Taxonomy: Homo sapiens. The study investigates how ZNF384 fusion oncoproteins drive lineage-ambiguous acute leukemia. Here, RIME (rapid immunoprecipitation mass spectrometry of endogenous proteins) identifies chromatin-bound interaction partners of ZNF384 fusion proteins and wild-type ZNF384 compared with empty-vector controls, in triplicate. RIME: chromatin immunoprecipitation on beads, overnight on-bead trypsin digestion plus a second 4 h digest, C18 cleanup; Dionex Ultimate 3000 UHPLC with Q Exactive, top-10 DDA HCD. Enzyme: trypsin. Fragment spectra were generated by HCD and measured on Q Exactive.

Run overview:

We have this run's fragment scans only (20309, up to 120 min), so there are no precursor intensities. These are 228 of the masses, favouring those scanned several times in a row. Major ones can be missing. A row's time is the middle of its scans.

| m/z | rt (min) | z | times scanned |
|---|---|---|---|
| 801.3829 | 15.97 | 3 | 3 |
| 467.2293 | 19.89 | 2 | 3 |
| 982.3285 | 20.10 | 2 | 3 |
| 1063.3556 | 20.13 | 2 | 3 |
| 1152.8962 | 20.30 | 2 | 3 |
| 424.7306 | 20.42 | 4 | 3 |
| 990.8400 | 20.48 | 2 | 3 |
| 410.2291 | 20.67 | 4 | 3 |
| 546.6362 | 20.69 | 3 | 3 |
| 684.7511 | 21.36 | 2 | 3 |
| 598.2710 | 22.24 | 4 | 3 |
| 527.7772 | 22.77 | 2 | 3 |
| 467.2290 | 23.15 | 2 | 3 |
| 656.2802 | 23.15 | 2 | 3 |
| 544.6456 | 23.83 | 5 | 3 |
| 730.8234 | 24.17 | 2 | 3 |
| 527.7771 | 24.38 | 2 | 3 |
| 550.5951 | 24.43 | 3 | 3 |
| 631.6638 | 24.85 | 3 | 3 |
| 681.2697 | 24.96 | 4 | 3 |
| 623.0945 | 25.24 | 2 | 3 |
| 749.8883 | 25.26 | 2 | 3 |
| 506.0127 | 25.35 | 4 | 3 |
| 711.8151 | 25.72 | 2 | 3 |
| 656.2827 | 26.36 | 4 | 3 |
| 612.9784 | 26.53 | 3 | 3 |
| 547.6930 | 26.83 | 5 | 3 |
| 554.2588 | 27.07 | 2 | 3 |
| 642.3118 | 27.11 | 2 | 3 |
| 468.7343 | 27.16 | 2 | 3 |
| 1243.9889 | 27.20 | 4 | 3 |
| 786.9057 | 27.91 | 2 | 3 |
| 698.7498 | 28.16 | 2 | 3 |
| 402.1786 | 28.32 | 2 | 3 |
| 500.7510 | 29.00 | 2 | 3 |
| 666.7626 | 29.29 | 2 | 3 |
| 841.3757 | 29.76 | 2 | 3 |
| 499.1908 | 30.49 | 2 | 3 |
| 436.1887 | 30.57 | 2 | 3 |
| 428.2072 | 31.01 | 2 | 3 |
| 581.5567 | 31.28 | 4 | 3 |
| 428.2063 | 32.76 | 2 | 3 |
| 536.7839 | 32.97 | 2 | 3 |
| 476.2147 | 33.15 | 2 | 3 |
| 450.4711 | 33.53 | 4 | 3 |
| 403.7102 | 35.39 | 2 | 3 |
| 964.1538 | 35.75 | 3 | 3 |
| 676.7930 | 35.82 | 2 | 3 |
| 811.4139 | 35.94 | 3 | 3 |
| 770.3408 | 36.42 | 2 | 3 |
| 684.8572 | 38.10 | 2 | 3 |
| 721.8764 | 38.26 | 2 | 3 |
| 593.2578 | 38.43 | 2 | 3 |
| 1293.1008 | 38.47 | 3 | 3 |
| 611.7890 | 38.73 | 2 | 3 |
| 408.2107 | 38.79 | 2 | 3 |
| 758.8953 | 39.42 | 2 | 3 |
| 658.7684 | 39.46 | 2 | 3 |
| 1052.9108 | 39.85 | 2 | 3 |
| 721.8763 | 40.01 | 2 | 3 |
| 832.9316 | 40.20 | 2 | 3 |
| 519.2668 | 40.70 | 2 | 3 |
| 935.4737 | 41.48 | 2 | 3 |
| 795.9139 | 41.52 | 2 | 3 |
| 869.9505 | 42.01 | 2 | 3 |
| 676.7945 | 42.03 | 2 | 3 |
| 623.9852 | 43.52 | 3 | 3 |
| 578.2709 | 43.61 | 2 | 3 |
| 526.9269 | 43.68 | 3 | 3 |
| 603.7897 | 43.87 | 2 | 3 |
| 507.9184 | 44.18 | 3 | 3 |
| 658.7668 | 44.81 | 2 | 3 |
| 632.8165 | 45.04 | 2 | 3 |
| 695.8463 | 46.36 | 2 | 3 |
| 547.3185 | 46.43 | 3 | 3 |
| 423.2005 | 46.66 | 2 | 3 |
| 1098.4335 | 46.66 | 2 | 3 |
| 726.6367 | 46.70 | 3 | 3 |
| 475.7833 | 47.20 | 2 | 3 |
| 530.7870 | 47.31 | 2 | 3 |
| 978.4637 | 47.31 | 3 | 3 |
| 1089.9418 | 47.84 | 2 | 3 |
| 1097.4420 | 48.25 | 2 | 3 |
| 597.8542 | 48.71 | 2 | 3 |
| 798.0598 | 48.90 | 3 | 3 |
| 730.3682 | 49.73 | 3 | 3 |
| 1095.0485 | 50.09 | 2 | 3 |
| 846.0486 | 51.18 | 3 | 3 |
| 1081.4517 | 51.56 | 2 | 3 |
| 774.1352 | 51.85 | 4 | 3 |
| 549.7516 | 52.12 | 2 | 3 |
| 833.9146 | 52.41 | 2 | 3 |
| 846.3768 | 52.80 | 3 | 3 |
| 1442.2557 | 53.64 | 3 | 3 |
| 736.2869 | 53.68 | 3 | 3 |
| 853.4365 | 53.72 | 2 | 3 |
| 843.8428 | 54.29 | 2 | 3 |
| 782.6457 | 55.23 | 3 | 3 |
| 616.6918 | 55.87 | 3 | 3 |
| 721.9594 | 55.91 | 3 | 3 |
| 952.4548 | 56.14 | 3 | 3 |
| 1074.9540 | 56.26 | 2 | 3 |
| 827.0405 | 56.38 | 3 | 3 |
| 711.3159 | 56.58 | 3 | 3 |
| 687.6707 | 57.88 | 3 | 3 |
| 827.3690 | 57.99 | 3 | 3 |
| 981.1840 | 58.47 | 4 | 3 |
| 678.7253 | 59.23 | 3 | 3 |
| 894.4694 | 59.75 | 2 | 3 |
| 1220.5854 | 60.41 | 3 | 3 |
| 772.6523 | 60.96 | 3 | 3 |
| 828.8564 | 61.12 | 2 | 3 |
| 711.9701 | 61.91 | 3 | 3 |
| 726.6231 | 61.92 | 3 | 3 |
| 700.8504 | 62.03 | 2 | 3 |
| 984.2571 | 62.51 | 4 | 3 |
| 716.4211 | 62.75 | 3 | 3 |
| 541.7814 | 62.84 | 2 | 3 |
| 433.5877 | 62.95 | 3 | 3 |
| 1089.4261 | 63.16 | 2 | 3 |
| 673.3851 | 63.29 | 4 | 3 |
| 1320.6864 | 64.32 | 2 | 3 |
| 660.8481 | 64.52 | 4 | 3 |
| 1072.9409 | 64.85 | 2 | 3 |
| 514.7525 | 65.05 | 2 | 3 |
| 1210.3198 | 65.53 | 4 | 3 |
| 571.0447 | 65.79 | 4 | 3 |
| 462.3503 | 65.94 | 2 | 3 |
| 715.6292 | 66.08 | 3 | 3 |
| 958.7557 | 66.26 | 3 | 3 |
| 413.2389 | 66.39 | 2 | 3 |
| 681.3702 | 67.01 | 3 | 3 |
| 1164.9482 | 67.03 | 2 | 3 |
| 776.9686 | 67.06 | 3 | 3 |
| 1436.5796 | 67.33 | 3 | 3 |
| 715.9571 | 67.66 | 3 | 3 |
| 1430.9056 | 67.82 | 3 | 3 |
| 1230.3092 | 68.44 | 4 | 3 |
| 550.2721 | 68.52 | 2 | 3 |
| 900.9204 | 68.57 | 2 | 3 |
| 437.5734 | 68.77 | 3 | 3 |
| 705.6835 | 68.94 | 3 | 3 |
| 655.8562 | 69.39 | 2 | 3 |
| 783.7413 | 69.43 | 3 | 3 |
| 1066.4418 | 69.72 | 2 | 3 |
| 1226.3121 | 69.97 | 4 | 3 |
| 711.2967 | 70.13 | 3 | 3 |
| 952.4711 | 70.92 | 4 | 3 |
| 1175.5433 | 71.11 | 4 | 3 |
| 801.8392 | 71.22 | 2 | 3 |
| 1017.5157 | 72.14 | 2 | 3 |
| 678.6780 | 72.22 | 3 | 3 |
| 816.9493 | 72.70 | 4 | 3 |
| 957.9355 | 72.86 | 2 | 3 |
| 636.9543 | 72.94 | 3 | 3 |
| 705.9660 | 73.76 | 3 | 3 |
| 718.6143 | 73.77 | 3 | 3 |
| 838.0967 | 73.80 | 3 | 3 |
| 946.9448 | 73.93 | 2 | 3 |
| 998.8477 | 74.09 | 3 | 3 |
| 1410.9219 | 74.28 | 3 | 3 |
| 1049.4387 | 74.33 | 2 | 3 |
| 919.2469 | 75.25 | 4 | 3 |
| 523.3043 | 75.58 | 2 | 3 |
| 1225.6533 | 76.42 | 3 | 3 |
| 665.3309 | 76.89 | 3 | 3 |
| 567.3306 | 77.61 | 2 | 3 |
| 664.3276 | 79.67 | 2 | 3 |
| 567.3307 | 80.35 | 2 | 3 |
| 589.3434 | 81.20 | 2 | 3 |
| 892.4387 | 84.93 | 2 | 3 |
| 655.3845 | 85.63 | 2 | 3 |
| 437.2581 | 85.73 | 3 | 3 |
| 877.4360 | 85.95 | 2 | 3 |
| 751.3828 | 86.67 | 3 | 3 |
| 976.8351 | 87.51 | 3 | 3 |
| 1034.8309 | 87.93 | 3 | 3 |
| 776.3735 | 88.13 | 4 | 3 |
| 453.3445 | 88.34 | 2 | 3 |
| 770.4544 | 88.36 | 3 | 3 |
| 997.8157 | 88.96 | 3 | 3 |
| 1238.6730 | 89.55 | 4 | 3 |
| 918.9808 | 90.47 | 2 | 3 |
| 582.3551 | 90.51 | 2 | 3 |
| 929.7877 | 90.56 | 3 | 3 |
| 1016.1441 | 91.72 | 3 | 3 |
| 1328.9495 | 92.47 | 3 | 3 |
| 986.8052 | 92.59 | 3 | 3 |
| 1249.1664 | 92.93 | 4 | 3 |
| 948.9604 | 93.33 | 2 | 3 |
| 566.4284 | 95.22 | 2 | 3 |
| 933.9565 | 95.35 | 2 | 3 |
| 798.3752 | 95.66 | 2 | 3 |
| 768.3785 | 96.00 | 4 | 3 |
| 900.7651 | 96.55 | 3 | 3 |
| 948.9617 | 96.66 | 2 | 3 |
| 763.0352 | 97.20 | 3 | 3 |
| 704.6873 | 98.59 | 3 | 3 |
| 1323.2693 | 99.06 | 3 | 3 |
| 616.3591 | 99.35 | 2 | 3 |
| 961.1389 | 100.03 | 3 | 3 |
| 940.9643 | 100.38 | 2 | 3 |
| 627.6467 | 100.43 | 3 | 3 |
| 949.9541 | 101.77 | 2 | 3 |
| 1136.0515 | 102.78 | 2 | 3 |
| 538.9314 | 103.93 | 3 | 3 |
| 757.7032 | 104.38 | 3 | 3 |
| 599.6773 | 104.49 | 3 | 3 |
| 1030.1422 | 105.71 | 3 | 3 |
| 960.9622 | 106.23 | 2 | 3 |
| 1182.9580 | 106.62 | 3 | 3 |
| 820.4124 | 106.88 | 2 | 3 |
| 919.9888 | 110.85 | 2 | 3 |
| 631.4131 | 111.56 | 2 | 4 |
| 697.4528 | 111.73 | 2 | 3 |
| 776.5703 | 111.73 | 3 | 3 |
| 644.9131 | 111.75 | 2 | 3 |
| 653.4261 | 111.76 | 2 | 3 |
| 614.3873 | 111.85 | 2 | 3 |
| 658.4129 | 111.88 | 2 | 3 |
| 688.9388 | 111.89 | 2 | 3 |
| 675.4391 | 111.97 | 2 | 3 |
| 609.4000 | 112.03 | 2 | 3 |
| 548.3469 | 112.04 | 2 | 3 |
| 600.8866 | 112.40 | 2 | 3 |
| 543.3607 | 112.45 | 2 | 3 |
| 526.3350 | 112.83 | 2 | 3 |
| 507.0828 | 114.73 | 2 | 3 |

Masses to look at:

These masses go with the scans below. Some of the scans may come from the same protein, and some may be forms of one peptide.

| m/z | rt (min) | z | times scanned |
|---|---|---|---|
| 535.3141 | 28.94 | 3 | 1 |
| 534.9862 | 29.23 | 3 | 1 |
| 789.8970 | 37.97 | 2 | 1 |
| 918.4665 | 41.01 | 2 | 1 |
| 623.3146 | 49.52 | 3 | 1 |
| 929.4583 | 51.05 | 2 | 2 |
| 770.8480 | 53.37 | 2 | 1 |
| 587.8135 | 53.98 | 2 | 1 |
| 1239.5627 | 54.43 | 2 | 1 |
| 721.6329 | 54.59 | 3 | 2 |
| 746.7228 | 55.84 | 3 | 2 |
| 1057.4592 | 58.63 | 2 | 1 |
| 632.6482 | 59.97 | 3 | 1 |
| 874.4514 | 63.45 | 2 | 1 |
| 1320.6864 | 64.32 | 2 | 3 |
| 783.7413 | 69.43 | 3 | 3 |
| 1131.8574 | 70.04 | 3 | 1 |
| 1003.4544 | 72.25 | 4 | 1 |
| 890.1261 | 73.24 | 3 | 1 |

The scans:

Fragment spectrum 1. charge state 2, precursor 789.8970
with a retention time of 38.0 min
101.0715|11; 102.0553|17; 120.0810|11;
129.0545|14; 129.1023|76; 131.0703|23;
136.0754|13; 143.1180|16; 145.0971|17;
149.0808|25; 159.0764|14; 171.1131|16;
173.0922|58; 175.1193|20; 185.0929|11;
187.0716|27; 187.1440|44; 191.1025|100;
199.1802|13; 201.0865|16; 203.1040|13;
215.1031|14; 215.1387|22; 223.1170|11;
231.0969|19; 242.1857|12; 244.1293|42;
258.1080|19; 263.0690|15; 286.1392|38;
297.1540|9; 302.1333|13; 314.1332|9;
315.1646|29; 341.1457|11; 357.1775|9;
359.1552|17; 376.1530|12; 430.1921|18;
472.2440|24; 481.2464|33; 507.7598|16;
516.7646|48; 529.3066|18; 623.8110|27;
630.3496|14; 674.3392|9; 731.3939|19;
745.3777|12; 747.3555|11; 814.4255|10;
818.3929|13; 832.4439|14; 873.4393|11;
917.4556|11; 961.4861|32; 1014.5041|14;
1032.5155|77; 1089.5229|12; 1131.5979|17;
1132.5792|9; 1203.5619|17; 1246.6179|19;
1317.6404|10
Fragment annotation:
ion	m/z
y2 +TA	191.1025
y8	747.3555
b2 +TL	215.1387
b5 +KGE	529.3066
b6 +T	630.3496
b7 +T	731.3939
b8 +T	832.4439
b9 +E	961.4861
b9²⁺	481.2464
b10 +A	1032.5155
b10²⁺	516.7646
b11 +V	1131.5979
b12 +D	1246.6179
b12²⁺	623.8110
b13 +A	1317.6404
b15²⁺ +AT	745.3777
y2-H2O	173.0922
y3-H2O	244.1293
y4-H2O	315.1646
y5-H2O	430.1921
b8-H2O	814.4255
b9-H2O²⁺	472.2440
b10-H2O	1014.5041
b10-H2O²⁺	507.7598
a2	187.1440
internal AV-CO	143.1180
internal GE-CO	159.0764
internal AV	171.1131
internal TT-H2O	185.0929
internal GE	187.0716
internal EA	201.0865
internal TT	203.1040
internal VD	215.1031
internal ET	231.0969
internal LK	242.1857
internal DAA	258.1080
internal AVD	286.1392
internal TEA	302.1333
internal AVDA	357.1775
internal DAAT	359.1552
imm E	102.0553
Leading candidate: TLKGETTTEAVDAATA
Confidence in the match: 99%
Not ruled out: none
Source protein: Immunoglobulin G-binding protein G (spg, P06654, Streptococcus sp.), a common contaminant

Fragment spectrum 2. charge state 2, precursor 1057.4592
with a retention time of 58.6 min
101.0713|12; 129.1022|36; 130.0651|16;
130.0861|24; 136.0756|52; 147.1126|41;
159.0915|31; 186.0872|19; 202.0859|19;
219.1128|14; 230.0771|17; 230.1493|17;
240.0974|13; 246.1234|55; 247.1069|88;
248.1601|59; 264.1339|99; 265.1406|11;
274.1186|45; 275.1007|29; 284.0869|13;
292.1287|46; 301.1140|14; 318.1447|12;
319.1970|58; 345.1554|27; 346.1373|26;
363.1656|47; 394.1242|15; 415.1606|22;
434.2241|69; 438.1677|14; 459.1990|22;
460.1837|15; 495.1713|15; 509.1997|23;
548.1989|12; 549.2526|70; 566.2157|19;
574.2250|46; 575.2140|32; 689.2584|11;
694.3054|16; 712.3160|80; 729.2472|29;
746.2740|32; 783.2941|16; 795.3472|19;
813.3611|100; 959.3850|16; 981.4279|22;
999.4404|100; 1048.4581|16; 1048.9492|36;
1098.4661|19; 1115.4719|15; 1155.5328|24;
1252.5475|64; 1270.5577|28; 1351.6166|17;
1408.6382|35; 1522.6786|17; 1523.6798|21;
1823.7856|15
Fragment annotation:
ion	m/z
y1 +K	147.1126
y2 +T	248.1601
y3 +A	319.1970
y4 +D	434.2241
y5 +D	549.2526
y6 +Y	712.3160
y7 +T	813.3611
y8 +W	999.4404
y10 +GV	1155.5328
y11 +D(-h2o)	1252.5475
y12 +V	1351.6166
y13 +G	1408.6382
y14 +N	1522.6786
b2 +QY	292.1287
b3 +A	363.1656
b9	959.3850
b11 +GV	1115.4719
y1-H2O	129.1022
y1-NH3	130.0861
y2-H2O	230.1493
y6-H2O	694.3054
y7-H2O	795.3472
y8-H2O	981.4279
b2-H2O	274.1186
b2-NH3	275.1007
b3-H2O	345.1554
b3-NH3	346.1373
b4-H2O	459.1990
b4-NH3	460.1837
b5-H2O	574.2250
b5-NH3	575.2140
b6-NH3	689.2584
b7-NH3	746.2740
a1	101.0713
a2	264.1339
parent-H2O²⁺	1048.4581
parent-NH3²⁺	1048.9492
internal AN	186.0872
internal ND	230.0771
internal AND	301.1140
internal YDD	394.1242
internal TYDD	495.1713
imm Y	136.0756
imm W	159.0915
y14 13C	1523.6798
Leading candidate: QYANDNGVD(-h2o)GVWTYDDATK
Confidence in the match: 90%
Not ruled out: none
Source protein: Immunoglobulin G-binding protein G (spg, P06654, Streptococcus sp.), a common contaminant

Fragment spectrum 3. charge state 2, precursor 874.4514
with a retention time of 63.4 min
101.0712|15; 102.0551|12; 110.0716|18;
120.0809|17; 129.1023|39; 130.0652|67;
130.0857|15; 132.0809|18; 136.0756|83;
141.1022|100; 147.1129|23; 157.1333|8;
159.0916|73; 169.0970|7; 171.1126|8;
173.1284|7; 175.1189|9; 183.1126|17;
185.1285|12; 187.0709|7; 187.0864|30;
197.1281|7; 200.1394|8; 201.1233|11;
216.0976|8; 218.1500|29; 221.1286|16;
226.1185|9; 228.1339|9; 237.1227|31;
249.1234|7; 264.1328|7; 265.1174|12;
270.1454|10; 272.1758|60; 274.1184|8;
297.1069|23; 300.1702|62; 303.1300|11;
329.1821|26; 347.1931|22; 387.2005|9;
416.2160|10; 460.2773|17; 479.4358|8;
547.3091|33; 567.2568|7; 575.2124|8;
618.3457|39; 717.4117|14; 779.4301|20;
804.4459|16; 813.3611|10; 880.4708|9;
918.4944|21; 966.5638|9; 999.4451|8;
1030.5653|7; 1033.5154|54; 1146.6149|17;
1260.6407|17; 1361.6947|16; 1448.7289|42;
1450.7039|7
Fragment annotation:
ion	m/z
y1 +K	147.1129
y2 +A	218.1500
y3 +E	347.1931
y4 +I	460.2773
y5 +S	547.3091
y6 +A	618.3457
y7 +V	717.4117
y8 +S	804.4459
y9 +N	918.4944
y10 +D	1033.5154
y12 +NL	1260.6407
y13 +T	1361.6947
y14 +S	1448.7289
b2 +LW	300.1702
b3 +S	387.2005
y1-H2O	129.1023
y1-NH3	130.0857
y2-H2O	200.1394
y2-NH3	201.1233
y3-H2O	329.1821
a2	272.1758
internal VA	171.1126
internal TN	216.0976
internal NL	228.1339
internal WS	274.1184
internal STN	303.1300
internal STNL	416.2160
imm E	102.0551
imm W	159.0916
Leading candidate: LWSTNLDNSVASIEAK
Confidence in the match: 99%
Not ruled out: none
Source protein: E3 ubiquitin-protein ligase COP1 (COP1, Q8NHY2)

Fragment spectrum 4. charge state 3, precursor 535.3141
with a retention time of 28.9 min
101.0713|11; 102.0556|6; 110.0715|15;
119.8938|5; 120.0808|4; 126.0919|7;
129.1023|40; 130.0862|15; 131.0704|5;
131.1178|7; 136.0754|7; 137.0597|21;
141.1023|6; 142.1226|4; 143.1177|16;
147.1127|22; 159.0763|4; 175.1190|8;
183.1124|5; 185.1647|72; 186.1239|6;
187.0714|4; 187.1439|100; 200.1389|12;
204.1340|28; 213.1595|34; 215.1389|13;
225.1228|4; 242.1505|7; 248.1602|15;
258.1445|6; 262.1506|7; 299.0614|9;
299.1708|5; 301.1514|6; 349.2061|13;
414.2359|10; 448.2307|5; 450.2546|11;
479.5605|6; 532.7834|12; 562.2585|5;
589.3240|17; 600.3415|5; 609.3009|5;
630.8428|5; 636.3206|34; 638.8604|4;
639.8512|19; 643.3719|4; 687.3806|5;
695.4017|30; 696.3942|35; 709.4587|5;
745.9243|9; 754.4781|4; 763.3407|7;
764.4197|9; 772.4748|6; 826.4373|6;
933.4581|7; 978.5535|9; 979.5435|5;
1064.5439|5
Fragment annotation:
ion	m/z
y1 +K	147.1127
y2 +T	248.1602
y3 +T	349.2061
y4 +T	450.2546
y6 +GE	636.3206
y7 +K	764.4197
y9 +TL	978.5535
y12²⁺ +N(deam)GK	639.8512
y13²⁺ +I	696.3942
y14²⁺ +V	745.9243
b2 +LV	213.1595
y1-H2O	129.1023
y1-NH3	130.0862
y12-H2O²⁺	630.8428
y13-H2O²⁺	687.3806
a2	185.1647
internal N(deam)GK	301.1514
internal IN(deam)GK	414.2359
imm E	102.0556
Leading candidate: LVIN(deam)GKTLKGETTTK
Confidence in the match: 95%
Not ruled out: none
Source protein: Immunoglobulin G-binding protein G (spg, P06654, Streptococcus sp.), a common contaminant

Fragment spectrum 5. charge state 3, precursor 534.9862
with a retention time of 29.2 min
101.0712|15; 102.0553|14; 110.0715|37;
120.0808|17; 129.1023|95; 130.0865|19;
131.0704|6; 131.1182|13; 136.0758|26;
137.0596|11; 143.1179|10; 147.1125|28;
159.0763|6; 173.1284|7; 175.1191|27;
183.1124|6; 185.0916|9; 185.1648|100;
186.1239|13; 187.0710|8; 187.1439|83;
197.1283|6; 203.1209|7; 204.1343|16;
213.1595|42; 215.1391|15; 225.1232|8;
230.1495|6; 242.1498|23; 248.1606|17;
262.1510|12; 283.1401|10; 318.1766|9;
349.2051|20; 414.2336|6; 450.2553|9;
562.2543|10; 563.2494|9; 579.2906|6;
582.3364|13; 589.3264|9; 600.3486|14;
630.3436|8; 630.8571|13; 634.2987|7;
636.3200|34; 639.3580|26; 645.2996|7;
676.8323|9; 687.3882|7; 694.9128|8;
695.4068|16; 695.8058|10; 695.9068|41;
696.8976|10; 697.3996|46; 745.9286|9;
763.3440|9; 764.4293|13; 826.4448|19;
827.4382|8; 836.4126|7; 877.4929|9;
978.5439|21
Relative to scan 4, the neutral mass is about 0.98 Da lighter. Shared peaks include that scan's b2, y1, y2, y3, y4, y6, y7 and y9. Shifted by that mass, divided by the ion's charge: that scan's y12²⁺ to 639.3580, y13²⁺ to 695.9068.
Fragment annotation:
ion	m/z
y1 +K	147.1125
y2 +T	248.1606
y3 +T	349.2051
y4 +T	450.2553
y5 +E	579.2906
y6 +G	636.3200
y7 +K	764.4293
y8 +L	877.4929
y9 +T	978.5439
y11²⁺ +GK	582.3364
y12²⁺ +N	639.3580
y13²⁺ +I	695.9068
b2 +LV	213.1595
y1-H2O	129.1023
y1-NH3	130.0865
y2-H2O	230.1495
y12-H2O²⁺	630.3436
y13-NH3²⁺	687.3882
a2	185.1648
imm E	102.0553
Leading candidate: LVINGKTLKGETTTK
Confidence in the match: 99%
Not ruled out: none
Source protein: Immunoglobulin G-binding protein G (spg, P06654, Streptococcus sp.), a common contaminant

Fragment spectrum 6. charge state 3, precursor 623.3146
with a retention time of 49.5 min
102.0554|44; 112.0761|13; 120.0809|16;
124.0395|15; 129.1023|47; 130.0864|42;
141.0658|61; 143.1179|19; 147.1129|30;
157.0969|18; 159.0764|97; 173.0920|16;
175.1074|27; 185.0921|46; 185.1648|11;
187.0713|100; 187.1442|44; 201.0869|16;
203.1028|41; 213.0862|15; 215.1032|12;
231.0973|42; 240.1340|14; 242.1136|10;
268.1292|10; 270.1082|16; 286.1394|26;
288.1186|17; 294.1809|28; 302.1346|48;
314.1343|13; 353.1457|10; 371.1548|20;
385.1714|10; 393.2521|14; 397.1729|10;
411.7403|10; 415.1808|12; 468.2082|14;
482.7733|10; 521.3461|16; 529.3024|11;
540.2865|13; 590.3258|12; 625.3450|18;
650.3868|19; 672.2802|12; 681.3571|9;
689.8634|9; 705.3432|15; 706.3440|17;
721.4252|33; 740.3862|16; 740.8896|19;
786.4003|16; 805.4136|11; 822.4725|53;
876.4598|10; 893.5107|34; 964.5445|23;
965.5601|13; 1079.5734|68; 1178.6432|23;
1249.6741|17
Fragment annotation:
ion	m/z
y1 +K	147.1129
y2 +F	294.1809
y3 +V	393.2521
y4 +K	521.3461
y5 +E	650.3868
y6 +A	721.4252
y7 +T	822.4725
y7²⁺	411.7403
y8 +A	893.5107
y9 +A	964.5445
y9²⁺	482.7733
y10 +D	1079.5734
y10²⁺	540.2865
y11 +V	1178.6432
y12 +A	1249.6741
y12²⁺	625.3450
y13²⁺ +E	689.8634
y14²⁺ +T	740.3862
b2 +GE	187.0713
b3 +T	288.1186
y1-H2O	129.1023
y1-NH3	130.0864
y13-NH3²⁺	681.3571
b3-H2O	270.1082
b4-H2O	371.1548
b7-H2O	672.2802
a2	159.0764
internal AT	173.0920
internal TT-CO	175.1074
internal TT-H2O	185.0921
internal EA	201.0869
internal TT	203.1028
internal ET-H2O	213.0862
internal VD	215.1032
internal ET	231.0973
internal AVD	286.1394
internal TEA	302.1346
internal EAVD	415.1808
imm E	102.0554
imm F	120.0809
y14²⁺ 13C	740.8896
Leading candidate: GETTTEAVDAATAEKVFK
Confidence in the match: 99%
Not ruled out: none
Source protein: Immunoglobulin G-binding protein G (spg, P06654, Streptococcus sp.), a common contaminant

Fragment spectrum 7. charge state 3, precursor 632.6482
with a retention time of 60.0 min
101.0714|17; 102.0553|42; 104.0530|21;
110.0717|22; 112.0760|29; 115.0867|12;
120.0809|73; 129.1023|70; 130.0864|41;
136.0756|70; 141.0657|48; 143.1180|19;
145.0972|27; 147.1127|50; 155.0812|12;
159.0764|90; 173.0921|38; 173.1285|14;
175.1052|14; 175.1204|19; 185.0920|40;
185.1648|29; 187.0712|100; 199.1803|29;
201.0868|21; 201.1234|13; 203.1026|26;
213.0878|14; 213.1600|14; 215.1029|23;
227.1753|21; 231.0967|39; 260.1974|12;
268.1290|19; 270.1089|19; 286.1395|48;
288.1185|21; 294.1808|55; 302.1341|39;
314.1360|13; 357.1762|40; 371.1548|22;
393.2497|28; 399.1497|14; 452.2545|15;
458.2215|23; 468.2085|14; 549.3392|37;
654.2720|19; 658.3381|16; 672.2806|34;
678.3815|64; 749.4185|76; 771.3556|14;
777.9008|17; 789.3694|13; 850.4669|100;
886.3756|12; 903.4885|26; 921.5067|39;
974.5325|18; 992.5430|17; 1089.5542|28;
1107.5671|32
Compared with scan 6, this peptide measures about 28.00 Da heavier. Shared peaks include that scan's b2, b3, y1, y2 and y3. Moved by the same mass: that scan's y4 to 549.3392, y5 to 678.3815, y6 to 749.4185, y7 to 850.4669, y8 to 921.5067.
Fragment annotation:
ion	m/z
y1 +K	147.1127
y2 +F	294.1808
y3 +V	393.2497
y4 +K(fo)	549.3392
y5 +E	678.3815
y6 +A	749.4185
y7 +T	850.4669
y8 +A	921.5067
y9 +A	992.5430
y10 +D	1107.5671
b2 +GE	187.0712
b3 +T	288.1185
b8	789.3694
y1-H2O	129.1023
y1-NH3	130.0864
y8-H2O	903.4885
y8-H2O²⁺	452.2545
y9-H2O	974.5325
y10-H2O	1089.5542
b3-H2O	270.1089
b4-H2O	371.1548
b7-H2O	672.2806
b8-H2O	771.3556
b9-H2O	886.3756
a2	159.0764
internal AT-CO	145.0972
internal AT-H2O	155.0812
internal AT	173.0921
internal TT-H2O	185.0920
internal EA	201.0868
internal TT	203.1026
internal ET-H2O	213.0878
internal VD	215.1029
internal ET	231.0967
internal EK(fo)-H2O	268.1290
internal EK(fo)	286.1395
internal TEA	302.1341
internal AEK(fo)	357.1762
internal TAEK(fo)	458.2215
imm E	102.0553
imm F	120.0809
Leading candidate: GETTTEAVDAATAEK(fo)VFK
Confidence in the match: 90%
Not ruled out: none
Source protein: Immunoglobulin G-binding protein G (spg, P06654, Streptococcus sp.), a common contaminant

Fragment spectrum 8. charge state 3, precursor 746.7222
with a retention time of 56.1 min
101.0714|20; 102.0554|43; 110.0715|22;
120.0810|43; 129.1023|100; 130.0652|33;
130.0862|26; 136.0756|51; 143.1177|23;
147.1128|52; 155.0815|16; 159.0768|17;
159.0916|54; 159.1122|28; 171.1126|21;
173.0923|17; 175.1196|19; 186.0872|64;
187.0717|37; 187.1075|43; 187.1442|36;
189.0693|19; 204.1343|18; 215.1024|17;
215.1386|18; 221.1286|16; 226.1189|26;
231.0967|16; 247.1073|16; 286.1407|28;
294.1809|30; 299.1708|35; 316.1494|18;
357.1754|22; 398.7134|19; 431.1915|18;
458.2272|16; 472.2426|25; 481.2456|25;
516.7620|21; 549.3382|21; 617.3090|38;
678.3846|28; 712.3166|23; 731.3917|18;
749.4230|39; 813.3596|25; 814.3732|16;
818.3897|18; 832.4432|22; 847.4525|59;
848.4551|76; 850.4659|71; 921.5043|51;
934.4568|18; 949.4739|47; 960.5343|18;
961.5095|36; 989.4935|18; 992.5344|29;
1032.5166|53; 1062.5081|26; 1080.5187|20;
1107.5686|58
Compared with scan 7, this peptide measures about 342.22 Da heavier. Shared peaks include scan 7's y2, y4, y5, y6, y7, y8, y9 and y10.
Fragment annotation:
ion	m/z
y1 +K	147.1128
y2 +F	294.1809
y4 +K(fo)V	549.3382
y5 +E	678.3846
y6 +A	749.4230
y7 +T	850.4659
y8 +A	921.5043
y9 +A	992.5344
y10 +D	1107.5686
b2 +TL	215.1386
b7	731.3917
b8 +T	832.4432
b9²⁺ +E	481.2456
b10 +A	1032.5166
b10²⁺	516.7620
y1-H2O	129.1023
y1-NH3	130.0862
b9-H2O²⁺	472.2426
a2	187.1442
internal AVD	286.1407
internal AEK(fo)	357.1754
internal TAEK(fo)	458.2272
imm E	102.0554
imm F	120.0810
Leading candidate: TLKGETTTEAVDAATAEK(fo)VFK
Confidence in the match: 90%
Not ruled out: none
Source protein: Immunoglobulin G-binding protein G (spg, P06654, Streptococcus sp.), a common contaminant

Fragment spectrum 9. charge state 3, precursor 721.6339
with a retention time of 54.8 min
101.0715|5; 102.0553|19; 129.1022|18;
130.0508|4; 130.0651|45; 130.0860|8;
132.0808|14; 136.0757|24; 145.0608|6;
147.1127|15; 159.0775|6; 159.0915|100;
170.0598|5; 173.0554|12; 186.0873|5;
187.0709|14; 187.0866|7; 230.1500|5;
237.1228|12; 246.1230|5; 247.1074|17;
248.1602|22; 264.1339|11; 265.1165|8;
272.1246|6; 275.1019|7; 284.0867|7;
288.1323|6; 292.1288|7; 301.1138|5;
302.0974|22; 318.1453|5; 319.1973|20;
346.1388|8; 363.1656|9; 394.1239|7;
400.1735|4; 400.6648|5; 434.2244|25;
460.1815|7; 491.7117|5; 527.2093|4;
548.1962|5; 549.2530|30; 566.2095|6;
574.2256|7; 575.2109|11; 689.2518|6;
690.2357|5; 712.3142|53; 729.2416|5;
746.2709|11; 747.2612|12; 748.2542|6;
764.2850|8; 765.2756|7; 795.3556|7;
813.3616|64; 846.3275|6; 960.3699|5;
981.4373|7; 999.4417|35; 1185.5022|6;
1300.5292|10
Fragment annotation:
ion	m/z
y1 +K	147.1127
y2 +T	248.1602
y3 +A	319.1973
y4 +D	434.2244
y5 +D	549.2530
y6 +Y	712.3142
y7 +T	813.3616
y8 +W	999.4417
y10 +GE	1185.5022
y11 +D	1300.5292
b2 +QY	292.1288
b3 +A	363.1656
b7	764.2850
y1-H2O	129.1022
y1-NH3	130.0860
y2-H2O	230.1500
y7-H2O	795.3556
y8-H2O	981.4373
y8-NH3²⁺	491.7117
b2-NH3	275.1019
b3-NH3	346.1388
b4-NH3	460.1815
b5-H2O	574.2256
b5-NH3	575.2109
b6-H2O	689.2518
b6-NH3	690.2357
b7-H2O	746.2709
b7-NH3	747.2612
b8-NH3	846.3275
b9-H2O	960.3699
a1	101.0715
a2	264.1339
internal N(deam)G-CO	145.0608
internal GE-CO	159.0775
internal N(deam)G	173.0554
internal AN	186.0873
internal GE	187.0709
internal TY-CO	237.1228
internal TY-H2O	247.1074
internal TY	265.1165
internal N(deam)GV	272.1246
internal DGE-H2O	284.0867
internal WT	288.1323
internal AND	301.1138
internal DGE	302.0974
internal YDD	394.1239
imm E	102.0553
imm Y	136.0757
imm W	159.0915
Leading candidate: QYANDN(deam)GVDGEWTYDDATK
Confidence in the match: 95%
Not ruled out: none
Source protein: Immunoglobulin G-binding protein G (spg, P06654, Streptococcus sp.), a common contaminant

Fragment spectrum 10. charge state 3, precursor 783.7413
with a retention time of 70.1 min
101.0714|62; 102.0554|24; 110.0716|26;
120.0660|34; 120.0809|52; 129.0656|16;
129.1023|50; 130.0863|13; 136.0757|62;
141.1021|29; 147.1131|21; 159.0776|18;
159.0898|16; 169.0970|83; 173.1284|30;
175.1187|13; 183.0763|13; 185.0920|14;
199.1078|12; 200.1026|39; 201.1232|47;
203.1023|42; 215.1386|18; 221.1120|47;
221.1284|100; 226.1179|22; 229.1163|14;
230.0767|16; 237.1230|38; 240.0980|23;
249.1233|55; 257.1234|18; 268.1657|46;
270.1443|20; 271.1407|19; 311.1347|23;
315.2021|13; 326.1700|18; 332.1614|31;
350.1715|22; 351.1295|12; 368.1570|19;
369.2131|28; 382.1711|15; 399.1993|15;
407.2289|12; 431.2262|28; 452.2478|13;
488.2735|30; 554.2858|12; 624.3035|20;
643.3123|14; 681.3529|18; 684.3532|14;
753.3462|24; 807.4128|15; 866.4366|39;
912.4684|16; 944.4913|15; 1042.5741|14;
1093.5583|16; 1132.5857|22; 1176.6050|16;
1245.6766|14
Fragment annotation:
ion	m/z
y1 +T	120.0660
y2 +T	221.1120
y5 +PAV	488.2735
b2 +TF	249.1233
b3 +T	350.1715
b7	807.4128
b10 +PEV	1132.5857
b11 +I	1245.6766
y1-H2O	102.0554
y2-H2O	203.1023
b3-H2O	332.1614
b4-H2O	431.2262
a2	221.1284
internal PAV	268.1657
internal TPA	270.1443
internal PEV	326.1700
internal TPAV	369.2131
internal PEVID	554.2858
imm F	120.0809
Leading candidate: TFTVTEKPEVIDASELTPAVTT
Confidence in the match: 90%
Not ruled out: none
Source protein: Immunoglobulin G-binding protein G (spg, P06654, Streptococcus sp.), a common contaminant

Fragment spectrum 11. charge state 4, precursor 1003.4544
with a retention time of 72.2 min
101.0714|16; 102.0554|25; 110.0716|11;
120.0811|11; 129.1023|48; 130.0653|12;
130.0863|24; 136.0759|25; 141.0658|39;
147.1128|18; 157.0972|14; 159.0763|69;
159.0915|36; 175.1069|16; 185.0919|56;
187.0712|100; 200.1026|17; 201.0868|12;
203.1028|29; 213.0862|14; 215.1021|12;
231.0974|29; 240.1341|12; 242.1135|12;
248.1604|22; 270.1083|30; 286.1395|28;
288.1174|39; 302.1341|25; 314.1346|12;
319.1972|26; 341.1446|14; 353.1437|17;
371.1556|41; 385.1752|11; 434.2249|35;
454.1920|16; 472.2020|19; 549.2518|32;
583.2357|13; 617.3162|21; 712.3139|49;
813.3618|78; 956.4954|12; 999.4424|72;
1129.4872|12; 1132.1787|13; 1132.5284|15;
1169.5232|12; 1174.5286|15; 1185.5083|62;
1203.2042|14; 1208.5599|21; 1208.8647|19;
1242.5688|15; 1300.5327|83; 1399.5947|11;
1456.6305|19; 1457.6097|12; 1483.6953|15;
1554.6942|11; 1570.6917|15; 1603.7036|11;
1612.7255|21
Relative to scan 6, the neutral mass is about 2142.87 Da heavier. Shared peaks include scan 6's b2, b3 and y1.
Fragment annotation:
ion	m/z
y1 +K	147.1128
y2 +T	248.1604
y3 +A	319.1972
y4 +D	434.2249
y5 +D	549.2518
y6 +Y	712.3139
y7 +T	813.3618
y8 +W	999.4424
y10 +GE	1185.5083
y11 +D	1300.5327
y12 +V	1399.5947
y13 +G	1456.6305
y32³⁺	1174.5286
b2 +GE	187.0712
b3 +T	288.1174
b18³⁺	617.3162
y1-H2O	129.1023
y1-NH3	130.0863
b3-H2O	270.1083
b4-H2O	371.1556
b5-H2O	472.2020
a2	159.0763
internal GV	157.0972
internal TT-CO	175.1069
internal TT-H2O	185.0919
internal EA	201.0868
internal TT	203.1028
internal ET-H2O	213.0862
internal VD	215.1021
internal ET	231.0974
internal AVD	286.1395
internal TEA	302.1341
imm Q	101.0714
imm E	102.0554
imm F	120.0811
imm Y	136.0759
imm W	159.0915
Leading candidate: GETTTEAVDAATAEKVFKQYANDNGVDGEWTYDDATK
Confidence in the match: 90%
Not ruled out: none
Source protein: Immunoglobulin G-binding protein G (spg, P06654, Streptococcus sp.), a common contaminant

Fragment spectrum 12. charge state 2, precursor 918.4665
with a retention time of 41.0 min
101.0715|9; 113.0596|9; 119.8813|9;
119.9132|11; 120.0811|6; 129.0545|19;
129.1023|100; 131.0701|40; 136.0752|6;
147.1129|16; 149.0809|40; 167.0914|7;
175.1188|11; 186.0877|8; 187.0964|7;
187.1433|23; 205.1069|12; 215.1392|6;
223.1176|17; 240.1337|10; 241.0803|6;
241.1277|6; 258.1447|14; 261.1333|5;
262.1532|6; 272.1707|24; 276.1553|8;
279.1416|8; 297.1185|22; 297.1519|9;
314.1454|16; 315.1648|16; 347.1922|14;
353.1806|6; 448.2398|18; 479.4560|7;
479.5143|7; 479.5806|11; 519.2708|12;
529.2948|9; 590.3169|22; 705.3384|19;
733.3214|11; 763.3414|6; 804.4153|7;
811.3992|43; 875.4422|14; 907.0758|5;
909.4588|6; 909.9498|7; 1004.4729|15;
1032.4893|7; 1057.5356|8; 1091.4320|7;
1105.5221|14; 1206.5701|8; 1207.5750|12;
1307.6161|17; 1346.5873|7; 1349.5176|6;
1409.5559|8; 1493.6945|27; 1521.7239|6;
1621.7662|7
Compared with scan 1, the neutral mass is about 257.14 Da heavier. Shared peaks include scan 1's b2 and b5. Moved by the same mass: that scan's y2 to 448.2398 (y4 here), y8 to 1004.4729 (y10 here).
Fragment annotation:
ion	m/z
y1 +K	147.1129
y2 +E	276.1553
y3 +A	347.1922
y4 +T	448.2398
y5 +A	519.2708
y6 +A	590.3169
y7 +D	705.3384
y8 +V	804.4153
y9 +A	875.4422
y10 +E	1004.4729
y11 +T	1105.5221
y12 +T	1206.5701
y13 +T	1307.6161
y15 +GE	1493.6945
y16 +K	1621.7662
y16²⁺	811.3992
b2 +TL	215.1392
b5 +KGE	529.2948
y1-H2O	129.1023
y2-H2O	258.1447
a2	187.1433
parent-H2O²⁺	909.4588
parent-NH3²⁺	909.9498
internal KGE	315.1648
Leading candidate: TLKGETTTEAVDAATAEK
Confidence in the match: 99%
Not ruled out: none
Source protein: Immunoglobulin G-binding protein G (spg, P06654, Streptococcus sp.), a common contaminant

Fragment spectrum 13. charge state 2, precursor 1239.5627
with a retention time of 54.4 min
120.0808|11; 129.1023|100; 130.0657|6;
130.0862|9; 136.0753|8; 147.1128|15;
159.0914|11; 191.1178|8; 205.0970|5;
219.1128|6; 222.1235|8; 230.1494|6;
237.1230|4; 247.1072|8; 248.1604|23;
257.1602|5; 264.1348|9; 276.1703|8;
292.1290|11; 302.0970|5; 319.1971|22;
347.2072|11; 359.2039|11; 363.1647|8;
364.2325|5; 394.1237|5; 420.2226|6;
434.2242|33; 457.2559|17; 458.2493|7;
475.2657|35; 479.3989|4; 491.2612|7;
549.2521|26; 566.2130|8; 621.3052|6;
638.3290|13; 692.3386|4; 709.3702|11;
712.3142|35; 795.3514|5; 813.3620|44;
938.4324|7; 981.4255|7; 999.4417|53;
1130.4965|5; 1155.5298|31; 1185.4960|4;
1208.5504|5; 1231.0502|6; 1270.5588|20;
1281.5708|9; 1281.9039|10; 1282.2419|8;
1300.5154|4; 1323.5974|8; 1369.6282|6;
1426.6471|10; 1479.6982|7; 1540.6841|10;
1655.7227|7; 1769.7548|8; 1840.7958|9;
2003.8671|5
Compared with scan 2, this peptide measures about 364.21 Da heavier. Recurring here: scan 2's y2, y3, y4, y5, y6, y7, y8 and y10. Shifted by that mass: that scan's b9 to 1323.5974 (b12 here), b11 to 1479.6982 (b14 here).
Fragment annotation:
ion	m/z
y1 +K	147.1128
y2 +T	248.1604
y3 +A	319.1971
y4 +D	434.2242
y5 +D	549.2521
y6 +Y	712.3142
y7 +T	813.3620
y8 +W	999.4417
y10 +GV	1155.5298
y11 +D	1270.5588
y12 +V	1369.6282
y13 +G	1426.6471
y14 +N	1540.6841
y15 +D	1655.7227
y16 +N	1769.7548
y17 +A	1840.7958
y18 +Y	2003.8671
b2 +AF	219.1128
b3 +K	347.2072
b4 +Q	475.2657
b5 +Y	638.3290
b6 +A	709.3702
b8 +ND	938.4324
b12	1323.5974
b14 +GV	1479.6982
y1-H2O	129.1023
y1-NH3	130.0862
y2-H2O	230.1494
y7-H2O	795.3514
y8-H2O	981.4255
b4-H2O	457.2559
b5-NH3	621.3052
b6-NH3	692.3386
a2	191.1178
parent-NH3²⁺	1231.0502
internal KQ	257.1602
internal QY-CO	264.1348
internal FK	276.1703
internal QY	292.1290
internal DDA	302.0970
internal QYA	363.1647
internal YDD	394.1237
internal KQY	420.2226
internal KQYA	491.2612
imm F	120.0808
imm Y	136.0753
imm W	159.0914
Leading candidate: AFKQYANDNGVDGVWTYDDATK
Confidence in the match: 99%
Not ruled out: none
Source protein: Immunoglobulin G-binding protein G (spg, P06654, Streptococcus sp.), a common contaminant

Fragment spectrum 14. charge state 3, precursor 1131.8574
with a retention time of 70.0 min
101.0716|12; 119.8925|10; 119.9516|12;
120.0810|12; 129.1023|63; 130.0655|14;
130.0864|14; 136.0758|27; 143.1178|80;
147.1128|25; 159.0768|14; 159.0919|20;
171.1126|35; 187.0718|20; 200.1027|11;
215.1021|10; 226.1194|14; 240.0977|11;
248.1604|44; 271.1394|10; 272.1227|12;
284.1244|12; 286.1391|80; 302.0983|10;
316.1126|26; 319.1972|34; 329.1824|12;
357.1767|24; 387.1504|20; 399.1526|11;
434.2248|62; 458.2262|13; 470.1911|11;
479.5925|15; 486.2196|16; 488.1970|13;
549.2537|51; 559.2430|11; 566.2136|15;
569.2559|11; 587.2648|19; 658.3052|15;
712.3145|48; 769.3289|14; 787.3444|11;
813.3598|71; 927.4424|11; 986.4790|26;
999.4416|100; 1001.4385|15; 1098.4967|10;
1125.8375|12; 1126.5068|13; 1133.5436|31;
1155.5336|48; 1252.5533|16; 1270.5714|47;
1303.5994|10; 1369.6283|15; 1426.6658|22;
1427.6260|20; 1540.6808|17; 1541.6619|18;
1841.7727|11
Fragment annotation:
ion	m/z
y1 +K	147.1128
y2 +T	248.1604
y3 +A	319.1972
y4 +D	434.2248
y5 +D	549.2537
y6 +Y	712.3145
y7 +T	813.3598
y8 +W	999.4416
y9 +V	1098.4967
y10 +G	1155.5336
y11 +D	1270.5714
y12 +V	1369.6283
y14 +NG	1540.6808
y23²⁺	1303.5994
b2 +AV	171.1126
b3 +D	286.1391
b4 +A	357.1767
b5 +E	486.2196
b6 +T	587.2648
b7 +A	658.3052
b8 +E	787.3444
b9²⁺ +K	458.2262
b10 +A	986.4790
b11 +F	1133.5436
y1-H2O	129.1023
y1-NH3	130.0864
y11-H2O	1252.5533
b6-H2O	569.2559
b8-H2O	769.3289
a2	143.1178
a4	329.1824
parent-NH3³⁺	1125.8375
internal DA-CO	159.0768
internal DA	187.0718
internal VD	215.1021
internal NGV	271.1394
internal GVD	272.1227
internal DDA	302.0983
internal DAE	316.1126
imm Q	101.0716
imm F	120.0810
imm Y	136.0758
imm W	159.0919
Leading candidate: AVDAETAEKAFKQYANDNGVDGVWTYDDATK picked at isotope +1
Confidence in the match: 50%
Not ruled out: AVDAETAEKAFKQYANDN(deam)GVDGVWTYDDATK (15%); AVDAETAEKAFKQYAN(deam)DNGVDGVWTYDDATK (15%); none of these (20%)
Source protein: Immunoglobulin G-binding protein G (spg, P06654, Streptococcus sp.), a common contaminant, if the peptide is right

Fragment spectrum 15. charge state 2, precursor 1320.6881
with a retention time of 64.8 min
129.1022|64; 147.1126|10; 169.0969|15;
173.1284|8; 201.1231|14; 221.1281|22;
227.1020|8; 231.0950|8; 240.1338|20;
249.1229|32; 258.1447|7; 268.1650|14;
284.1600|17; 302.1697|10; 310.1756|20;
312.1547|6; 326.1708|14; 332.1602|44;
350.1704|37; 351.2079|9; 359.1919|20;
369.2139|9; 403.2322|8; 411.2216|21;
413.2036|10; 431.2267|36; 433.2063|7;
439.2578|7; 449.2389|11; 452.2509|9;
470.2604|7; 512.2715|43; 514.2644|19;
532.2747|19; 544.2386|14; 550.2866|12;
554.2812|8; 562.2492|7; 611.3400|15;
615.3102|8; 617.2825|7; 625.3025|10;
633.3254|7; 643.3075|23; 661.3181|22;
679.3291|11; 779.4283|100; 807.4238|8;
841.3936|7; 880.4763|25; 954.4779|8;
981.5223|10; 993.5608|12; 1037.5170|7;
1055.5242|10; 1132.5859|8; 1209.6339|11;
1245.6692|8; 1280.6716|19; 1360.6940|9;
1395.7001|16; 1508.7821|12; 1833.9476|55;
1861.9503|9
Against scan 10, this peptide measures about 291.16 Da heavier. Recurring here: that scan's b2, b3, b7, b10 and b11. Shifted by that mass: that scan's y1 to 411.2216 (y3 here), y2 to 512.2715 (y4 here), y5 to 779.4283 (y7 here).
Fragment annotation:
ion	m/z
y1 +K	147.1126
y2 +Y	310.1756
y3 +T	411.2216
y4 +T	512.2715
y5 +V	611.3400
y7 +PA	779.4283
y8 +T	880.4763
y9 +L	993.5608
y11 +SE	1209.6339
y12 +A	1280.6716
y13 +D	1395.7001
y14 +I	1508.7821
y17 +PEV	1833.9476
y18²⁺ +K	981.5223
b2 +TF	249.1229
b3 +T	350.1704
b4 +V	449.2389
b5 +T	550.2866
b6 +E	679.3291
b7 +K	807.4238
b10 +PEV	1132.5859
b11 +I	1245.6692
b12 +D	1360.6940
b17	1861.9503
y1-H2O	129.1022
b3-H2O	332.1602
b4-H2O	431.2267
b5-H2O	532.2747
b6-H2O	661.3181
a2	221.1281
internal PA	169.0969
internal TV-CO	173.1284
internal TV	201.1231
internal PE	227.1020
internal TE	231.0950
internal EK-H2O	240.1338
internal EK	258.1447
internal PAV	268.1650
internal TVT-H2O	284.1600
internal TVT	302.1697
internal PEV	326.1708
internal TEK	359.1919
internal TPAV	369.2139
internal PEVI	439.2578
internal PAVTT	470.2604
internal PEVID	554.2812
internal PAVTTY	633.3254
Leading candidate: TFTVTEKPEVIDASELTPAVTTYK
Confidence in the match: 99%
Not ruled out: none
Source protein: Immunoglobulin G-binding protein G (spg, P06654, Streptococcus sp.), a common contaminant

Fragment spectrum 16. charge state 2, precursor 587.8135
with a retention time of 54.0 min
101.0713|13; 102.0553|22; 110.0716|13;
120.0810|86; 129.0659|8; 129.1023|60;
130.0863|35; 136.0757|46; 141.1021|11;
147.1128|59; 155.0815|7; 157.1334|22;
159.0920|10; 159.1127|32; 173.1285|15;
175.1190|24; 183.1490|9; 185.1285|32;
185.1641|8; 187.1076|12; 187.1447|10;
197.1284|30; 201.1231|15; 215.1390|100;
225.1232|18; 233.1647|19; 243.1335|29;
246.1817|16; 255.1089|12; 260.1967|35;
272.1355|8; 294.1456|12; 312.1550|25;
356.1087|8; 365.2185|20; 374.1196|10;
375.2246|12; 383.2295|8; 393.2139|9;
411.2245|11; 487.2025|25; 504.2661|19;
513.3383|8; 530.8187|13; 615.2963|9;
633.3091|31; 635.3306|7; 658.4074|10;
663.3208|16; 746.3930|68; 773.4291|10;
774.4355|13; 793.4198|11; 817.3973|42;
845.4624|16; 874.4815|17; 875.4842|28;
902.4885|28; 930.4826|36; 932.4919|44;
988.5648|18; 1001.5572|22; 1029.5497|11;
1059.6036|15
Fragment annotation:
ion	m/z
y1 +K	147.1128
y2 +I	260.1967
y3 +D	375.2246
y4 +E	504.2661
y5 +E	633.3091
y6 +L	746.3930
y7 +V	845.4624
y8 +S	932.4919
b2 +EL	243.1335
y1-H2O	129.1023
y1-NH3	130.0863
y5-H2O	615.2963
b2-H2O	225.1232
b3-H2O	312.1550
b4-H2O	411.2245
a1	102.0553
a2	215.1390
internal EED-H2O	356.1087
internal EED	374.1196
internal LEED	487.2025
Leading candidate: ELSVLEEDIK
Confidence in the match: 99%
Not ruled out: none
Source protein: E3 ubiquitin-protein ligase COP1 (COP1, Q8NHY2)

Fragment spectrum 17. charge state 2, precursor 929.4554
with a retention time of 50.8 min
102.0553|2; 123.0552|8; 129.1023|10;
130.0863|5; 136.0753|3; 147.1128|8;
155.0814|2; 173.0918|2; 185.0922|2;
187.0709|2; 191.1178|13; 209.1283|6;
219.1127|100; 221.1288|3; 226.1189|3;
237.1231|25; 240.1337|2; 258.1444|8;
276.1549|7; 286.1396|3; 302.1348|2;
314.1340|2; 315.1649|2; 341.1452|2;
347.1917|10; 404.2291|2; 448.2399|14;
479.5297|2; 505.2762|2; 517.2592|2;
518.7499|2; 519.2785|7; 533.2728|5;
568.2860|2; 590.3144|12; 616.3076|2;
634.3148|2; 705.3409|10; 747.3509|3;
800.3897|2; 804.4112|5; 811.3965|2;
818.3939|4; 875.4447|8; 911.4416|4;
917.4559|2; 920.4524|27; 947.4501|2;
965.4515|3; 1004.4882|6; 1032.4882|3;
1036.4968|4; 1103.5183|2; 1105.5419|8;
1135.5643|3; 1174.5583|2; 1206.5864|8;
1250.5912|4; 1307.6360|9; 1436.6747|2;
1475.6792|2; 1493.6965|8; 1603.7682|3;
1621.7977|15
Fragment annotation: none made
Leading candidate: no peptide assigned

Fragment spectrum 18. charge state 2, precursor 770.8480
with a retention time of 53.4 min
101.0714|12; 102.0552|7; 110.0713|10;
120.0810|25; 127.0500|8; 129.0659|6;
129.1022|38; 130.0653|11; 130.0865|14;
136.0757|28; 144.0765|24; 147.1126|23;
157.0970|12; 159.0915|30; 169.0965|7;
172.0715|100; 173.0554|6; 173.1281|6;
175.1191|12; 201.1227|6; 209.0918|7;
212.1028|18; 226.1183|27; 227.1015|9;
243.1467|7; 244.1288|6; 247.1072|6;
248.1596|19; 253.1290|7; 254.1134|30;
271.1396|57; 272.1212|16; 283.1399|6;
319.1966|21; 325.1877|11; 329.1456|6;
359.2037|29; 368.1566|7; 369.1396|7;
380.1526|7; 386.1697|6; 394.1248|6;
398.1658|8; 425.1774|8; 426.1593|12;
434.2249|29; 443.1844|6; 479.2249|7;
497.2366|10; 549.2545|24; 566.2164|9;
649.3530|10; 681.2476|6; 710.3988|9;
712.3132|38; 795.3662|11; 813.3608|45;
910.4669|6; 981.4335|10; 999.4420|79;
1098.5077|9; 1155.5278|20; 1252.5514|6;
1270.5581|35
Relative to scan 13, this peptide measures about 937.43 Da lighter. Shared peaks include scan 13's y3, y4, y5, y6, y7, y8, y10 and y11. Moved by the same mass: scan 13's b12 to 386.1697 (b4 here).
Fragment annotation:
ion	m/z
y1 +K	147.1126
y2 +T	248.1596
y3 +A	319.1966
y4 +D	434.2249
y5 +D	549.2545
y6 +Y	712.3132
y7 +T	813.3608
y8 +W	999.4420
y9 +V	1098.5077
y10 +G	1155.5278
y11 +D	1270.5581
b2 +NG	172.0715
b3 +V	271.1396
b4 +D	386.1697
b5 +G	443.1844
y1-H2O	129.1022
y1-NH3	130.0865
y8-H2O	981.4335
y11-H2O	1252.5514
b3-H2O	253.1290
b3-NH3	254.1134
b4-H2O	368.1566
b4-NH3	369.1396
b5-H2O	425.1774
b5-NH3	426.1593
a2	144.0765
a3	243.1467
internal GV	157.0970
internal DG	173.0554
internal GVD	272.1212
internal GVDG	329.1456
internal YDD	394.1248
imm Y	136.0757
imm W	159.0915
Leading candidate: NGVDGVWTYDDATK
Confidence in the match: 99%
Not ruled out: none
Source protein: Immunoglobulin G-binding protein G (spg, P06654, Streptococcus sp.), a common contaminant

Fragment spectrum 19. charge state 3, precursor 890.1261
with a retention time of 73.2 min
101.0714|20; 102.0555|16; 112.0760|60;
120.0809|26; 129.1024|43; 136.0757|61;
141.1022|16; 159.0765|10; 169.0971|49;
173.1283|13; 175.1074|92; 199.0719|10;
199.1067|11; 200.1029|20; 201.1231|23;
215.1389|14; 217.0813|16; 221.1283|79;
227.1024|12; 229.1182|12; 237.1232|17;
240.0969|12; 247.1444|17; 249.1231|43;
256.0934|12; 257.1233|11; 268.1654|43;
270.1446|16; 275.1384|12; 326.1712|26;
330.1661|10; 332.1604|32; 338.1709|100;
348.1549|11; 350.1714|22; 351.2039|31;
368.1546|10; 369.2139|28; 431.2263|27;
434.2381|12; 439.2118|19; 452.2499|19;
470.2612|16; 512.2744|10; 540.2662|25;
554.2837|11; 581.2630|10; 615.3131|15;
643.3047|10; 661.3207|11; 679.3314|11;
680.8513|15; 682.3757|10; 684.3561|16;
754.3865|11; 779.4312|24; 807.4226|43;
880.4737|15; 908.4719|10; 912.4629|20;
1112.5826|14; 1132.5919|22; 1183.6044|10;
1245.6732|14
Fragment annotation: none made
Leading candidate: none found

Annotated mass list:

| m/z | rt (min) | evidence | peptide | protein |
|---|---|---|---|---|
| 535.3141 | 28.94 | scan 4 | LVIN(deam)GKTLKGETTTK | spg of Streptococcus sp., a contaminant |
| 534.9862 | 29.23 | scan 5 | LVINGKTLKGETTTK | spg of Streptococcus sp., a contaminant |
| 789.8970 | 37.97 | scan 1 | TLKGETTTEAVDAATA | spg of Streptococcus sp., a contaminant |
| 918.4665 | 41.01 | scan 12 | TLKGETTTEAVDAATAEK | spg of Streptococcus sp., a contaminant |
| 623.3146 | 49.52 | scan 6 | GETTTEAVDAATAEKVFK | spg of Streptococcus sp., a contaminant |
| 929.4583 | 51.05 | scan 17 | unknown | - |
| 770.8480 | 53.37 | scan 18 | NGVDGVWTYDDATK | spg of Streptococcus sp., a contaminant |
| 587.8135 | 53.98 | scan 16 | ELSVLEEDIK | COP1 |
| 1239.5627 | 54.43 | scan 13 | AFKQYANDNGVDGVWTYDDATK | spg of Streptococcus sp., a contaminant |
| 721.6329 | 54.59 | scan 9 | QYANDN(deam)GVDGEWTYDDATK | spg of Streptococcus sp., a contaminant |
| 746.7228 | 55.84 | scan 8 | TLKGETTTEAVDAATAEK(fo)VFK | spg of Streptococcus sp., a contaminant |
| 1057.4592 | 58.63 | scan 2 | QYANDNGVD(-h2o)GVWTYDDATK | spg of Streptococcus sp., a contaminant |
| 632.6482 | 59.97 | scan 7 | GETTTEAVDAATAEK(fo)VFK | spg of Streptococcus sp., a contaminant |
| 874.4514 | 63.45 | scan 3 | LWSTNLDNSVASIEAK | COP1 |
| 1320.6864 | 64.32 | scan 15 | TFTVTEKPEVIDASELTPAVTTYK | spg of Streptococcus sp., a contaminant |
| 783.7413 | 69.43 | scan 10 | TFTVTEKPEVIDASELTPAVTT | spg of Streptococcus sp., a contaminant |
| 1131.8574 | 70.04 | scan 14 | AVDAETAEKAFKQYANDNGVDGVWTYDDATK picked at isotope +1 (uncertain) | spg of Streptococcus sp., a contaminant, if the peptide is right |
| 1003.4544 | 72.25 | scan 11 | GETTTEAVDAATAEKVFKQYANDNGVDGEWTYDDATK | spg of Streptococcus sp., a contaminant |
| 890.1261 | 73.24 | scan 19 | unknown | - |

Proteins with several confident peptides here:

- Scans 1, 2, 4, 5, 6, 7, 8, 9, 10, 11, 12, 13, 15 and 18: 12 peptides of Immunoglobulin G-binding protein G (spg, P06654, Streptococcus sp.), a common contaminant. These scans cover residues 237-315 and 325-346 of its 448 residues. Scan 14 may belong here too.
- Scans 3 and 16: 2 peptides of E3 ubiquitin-protein ligase COP1 (COP1, Q8NHY2). These scans cover residues 285-294 and 540-555 of its 731 residues.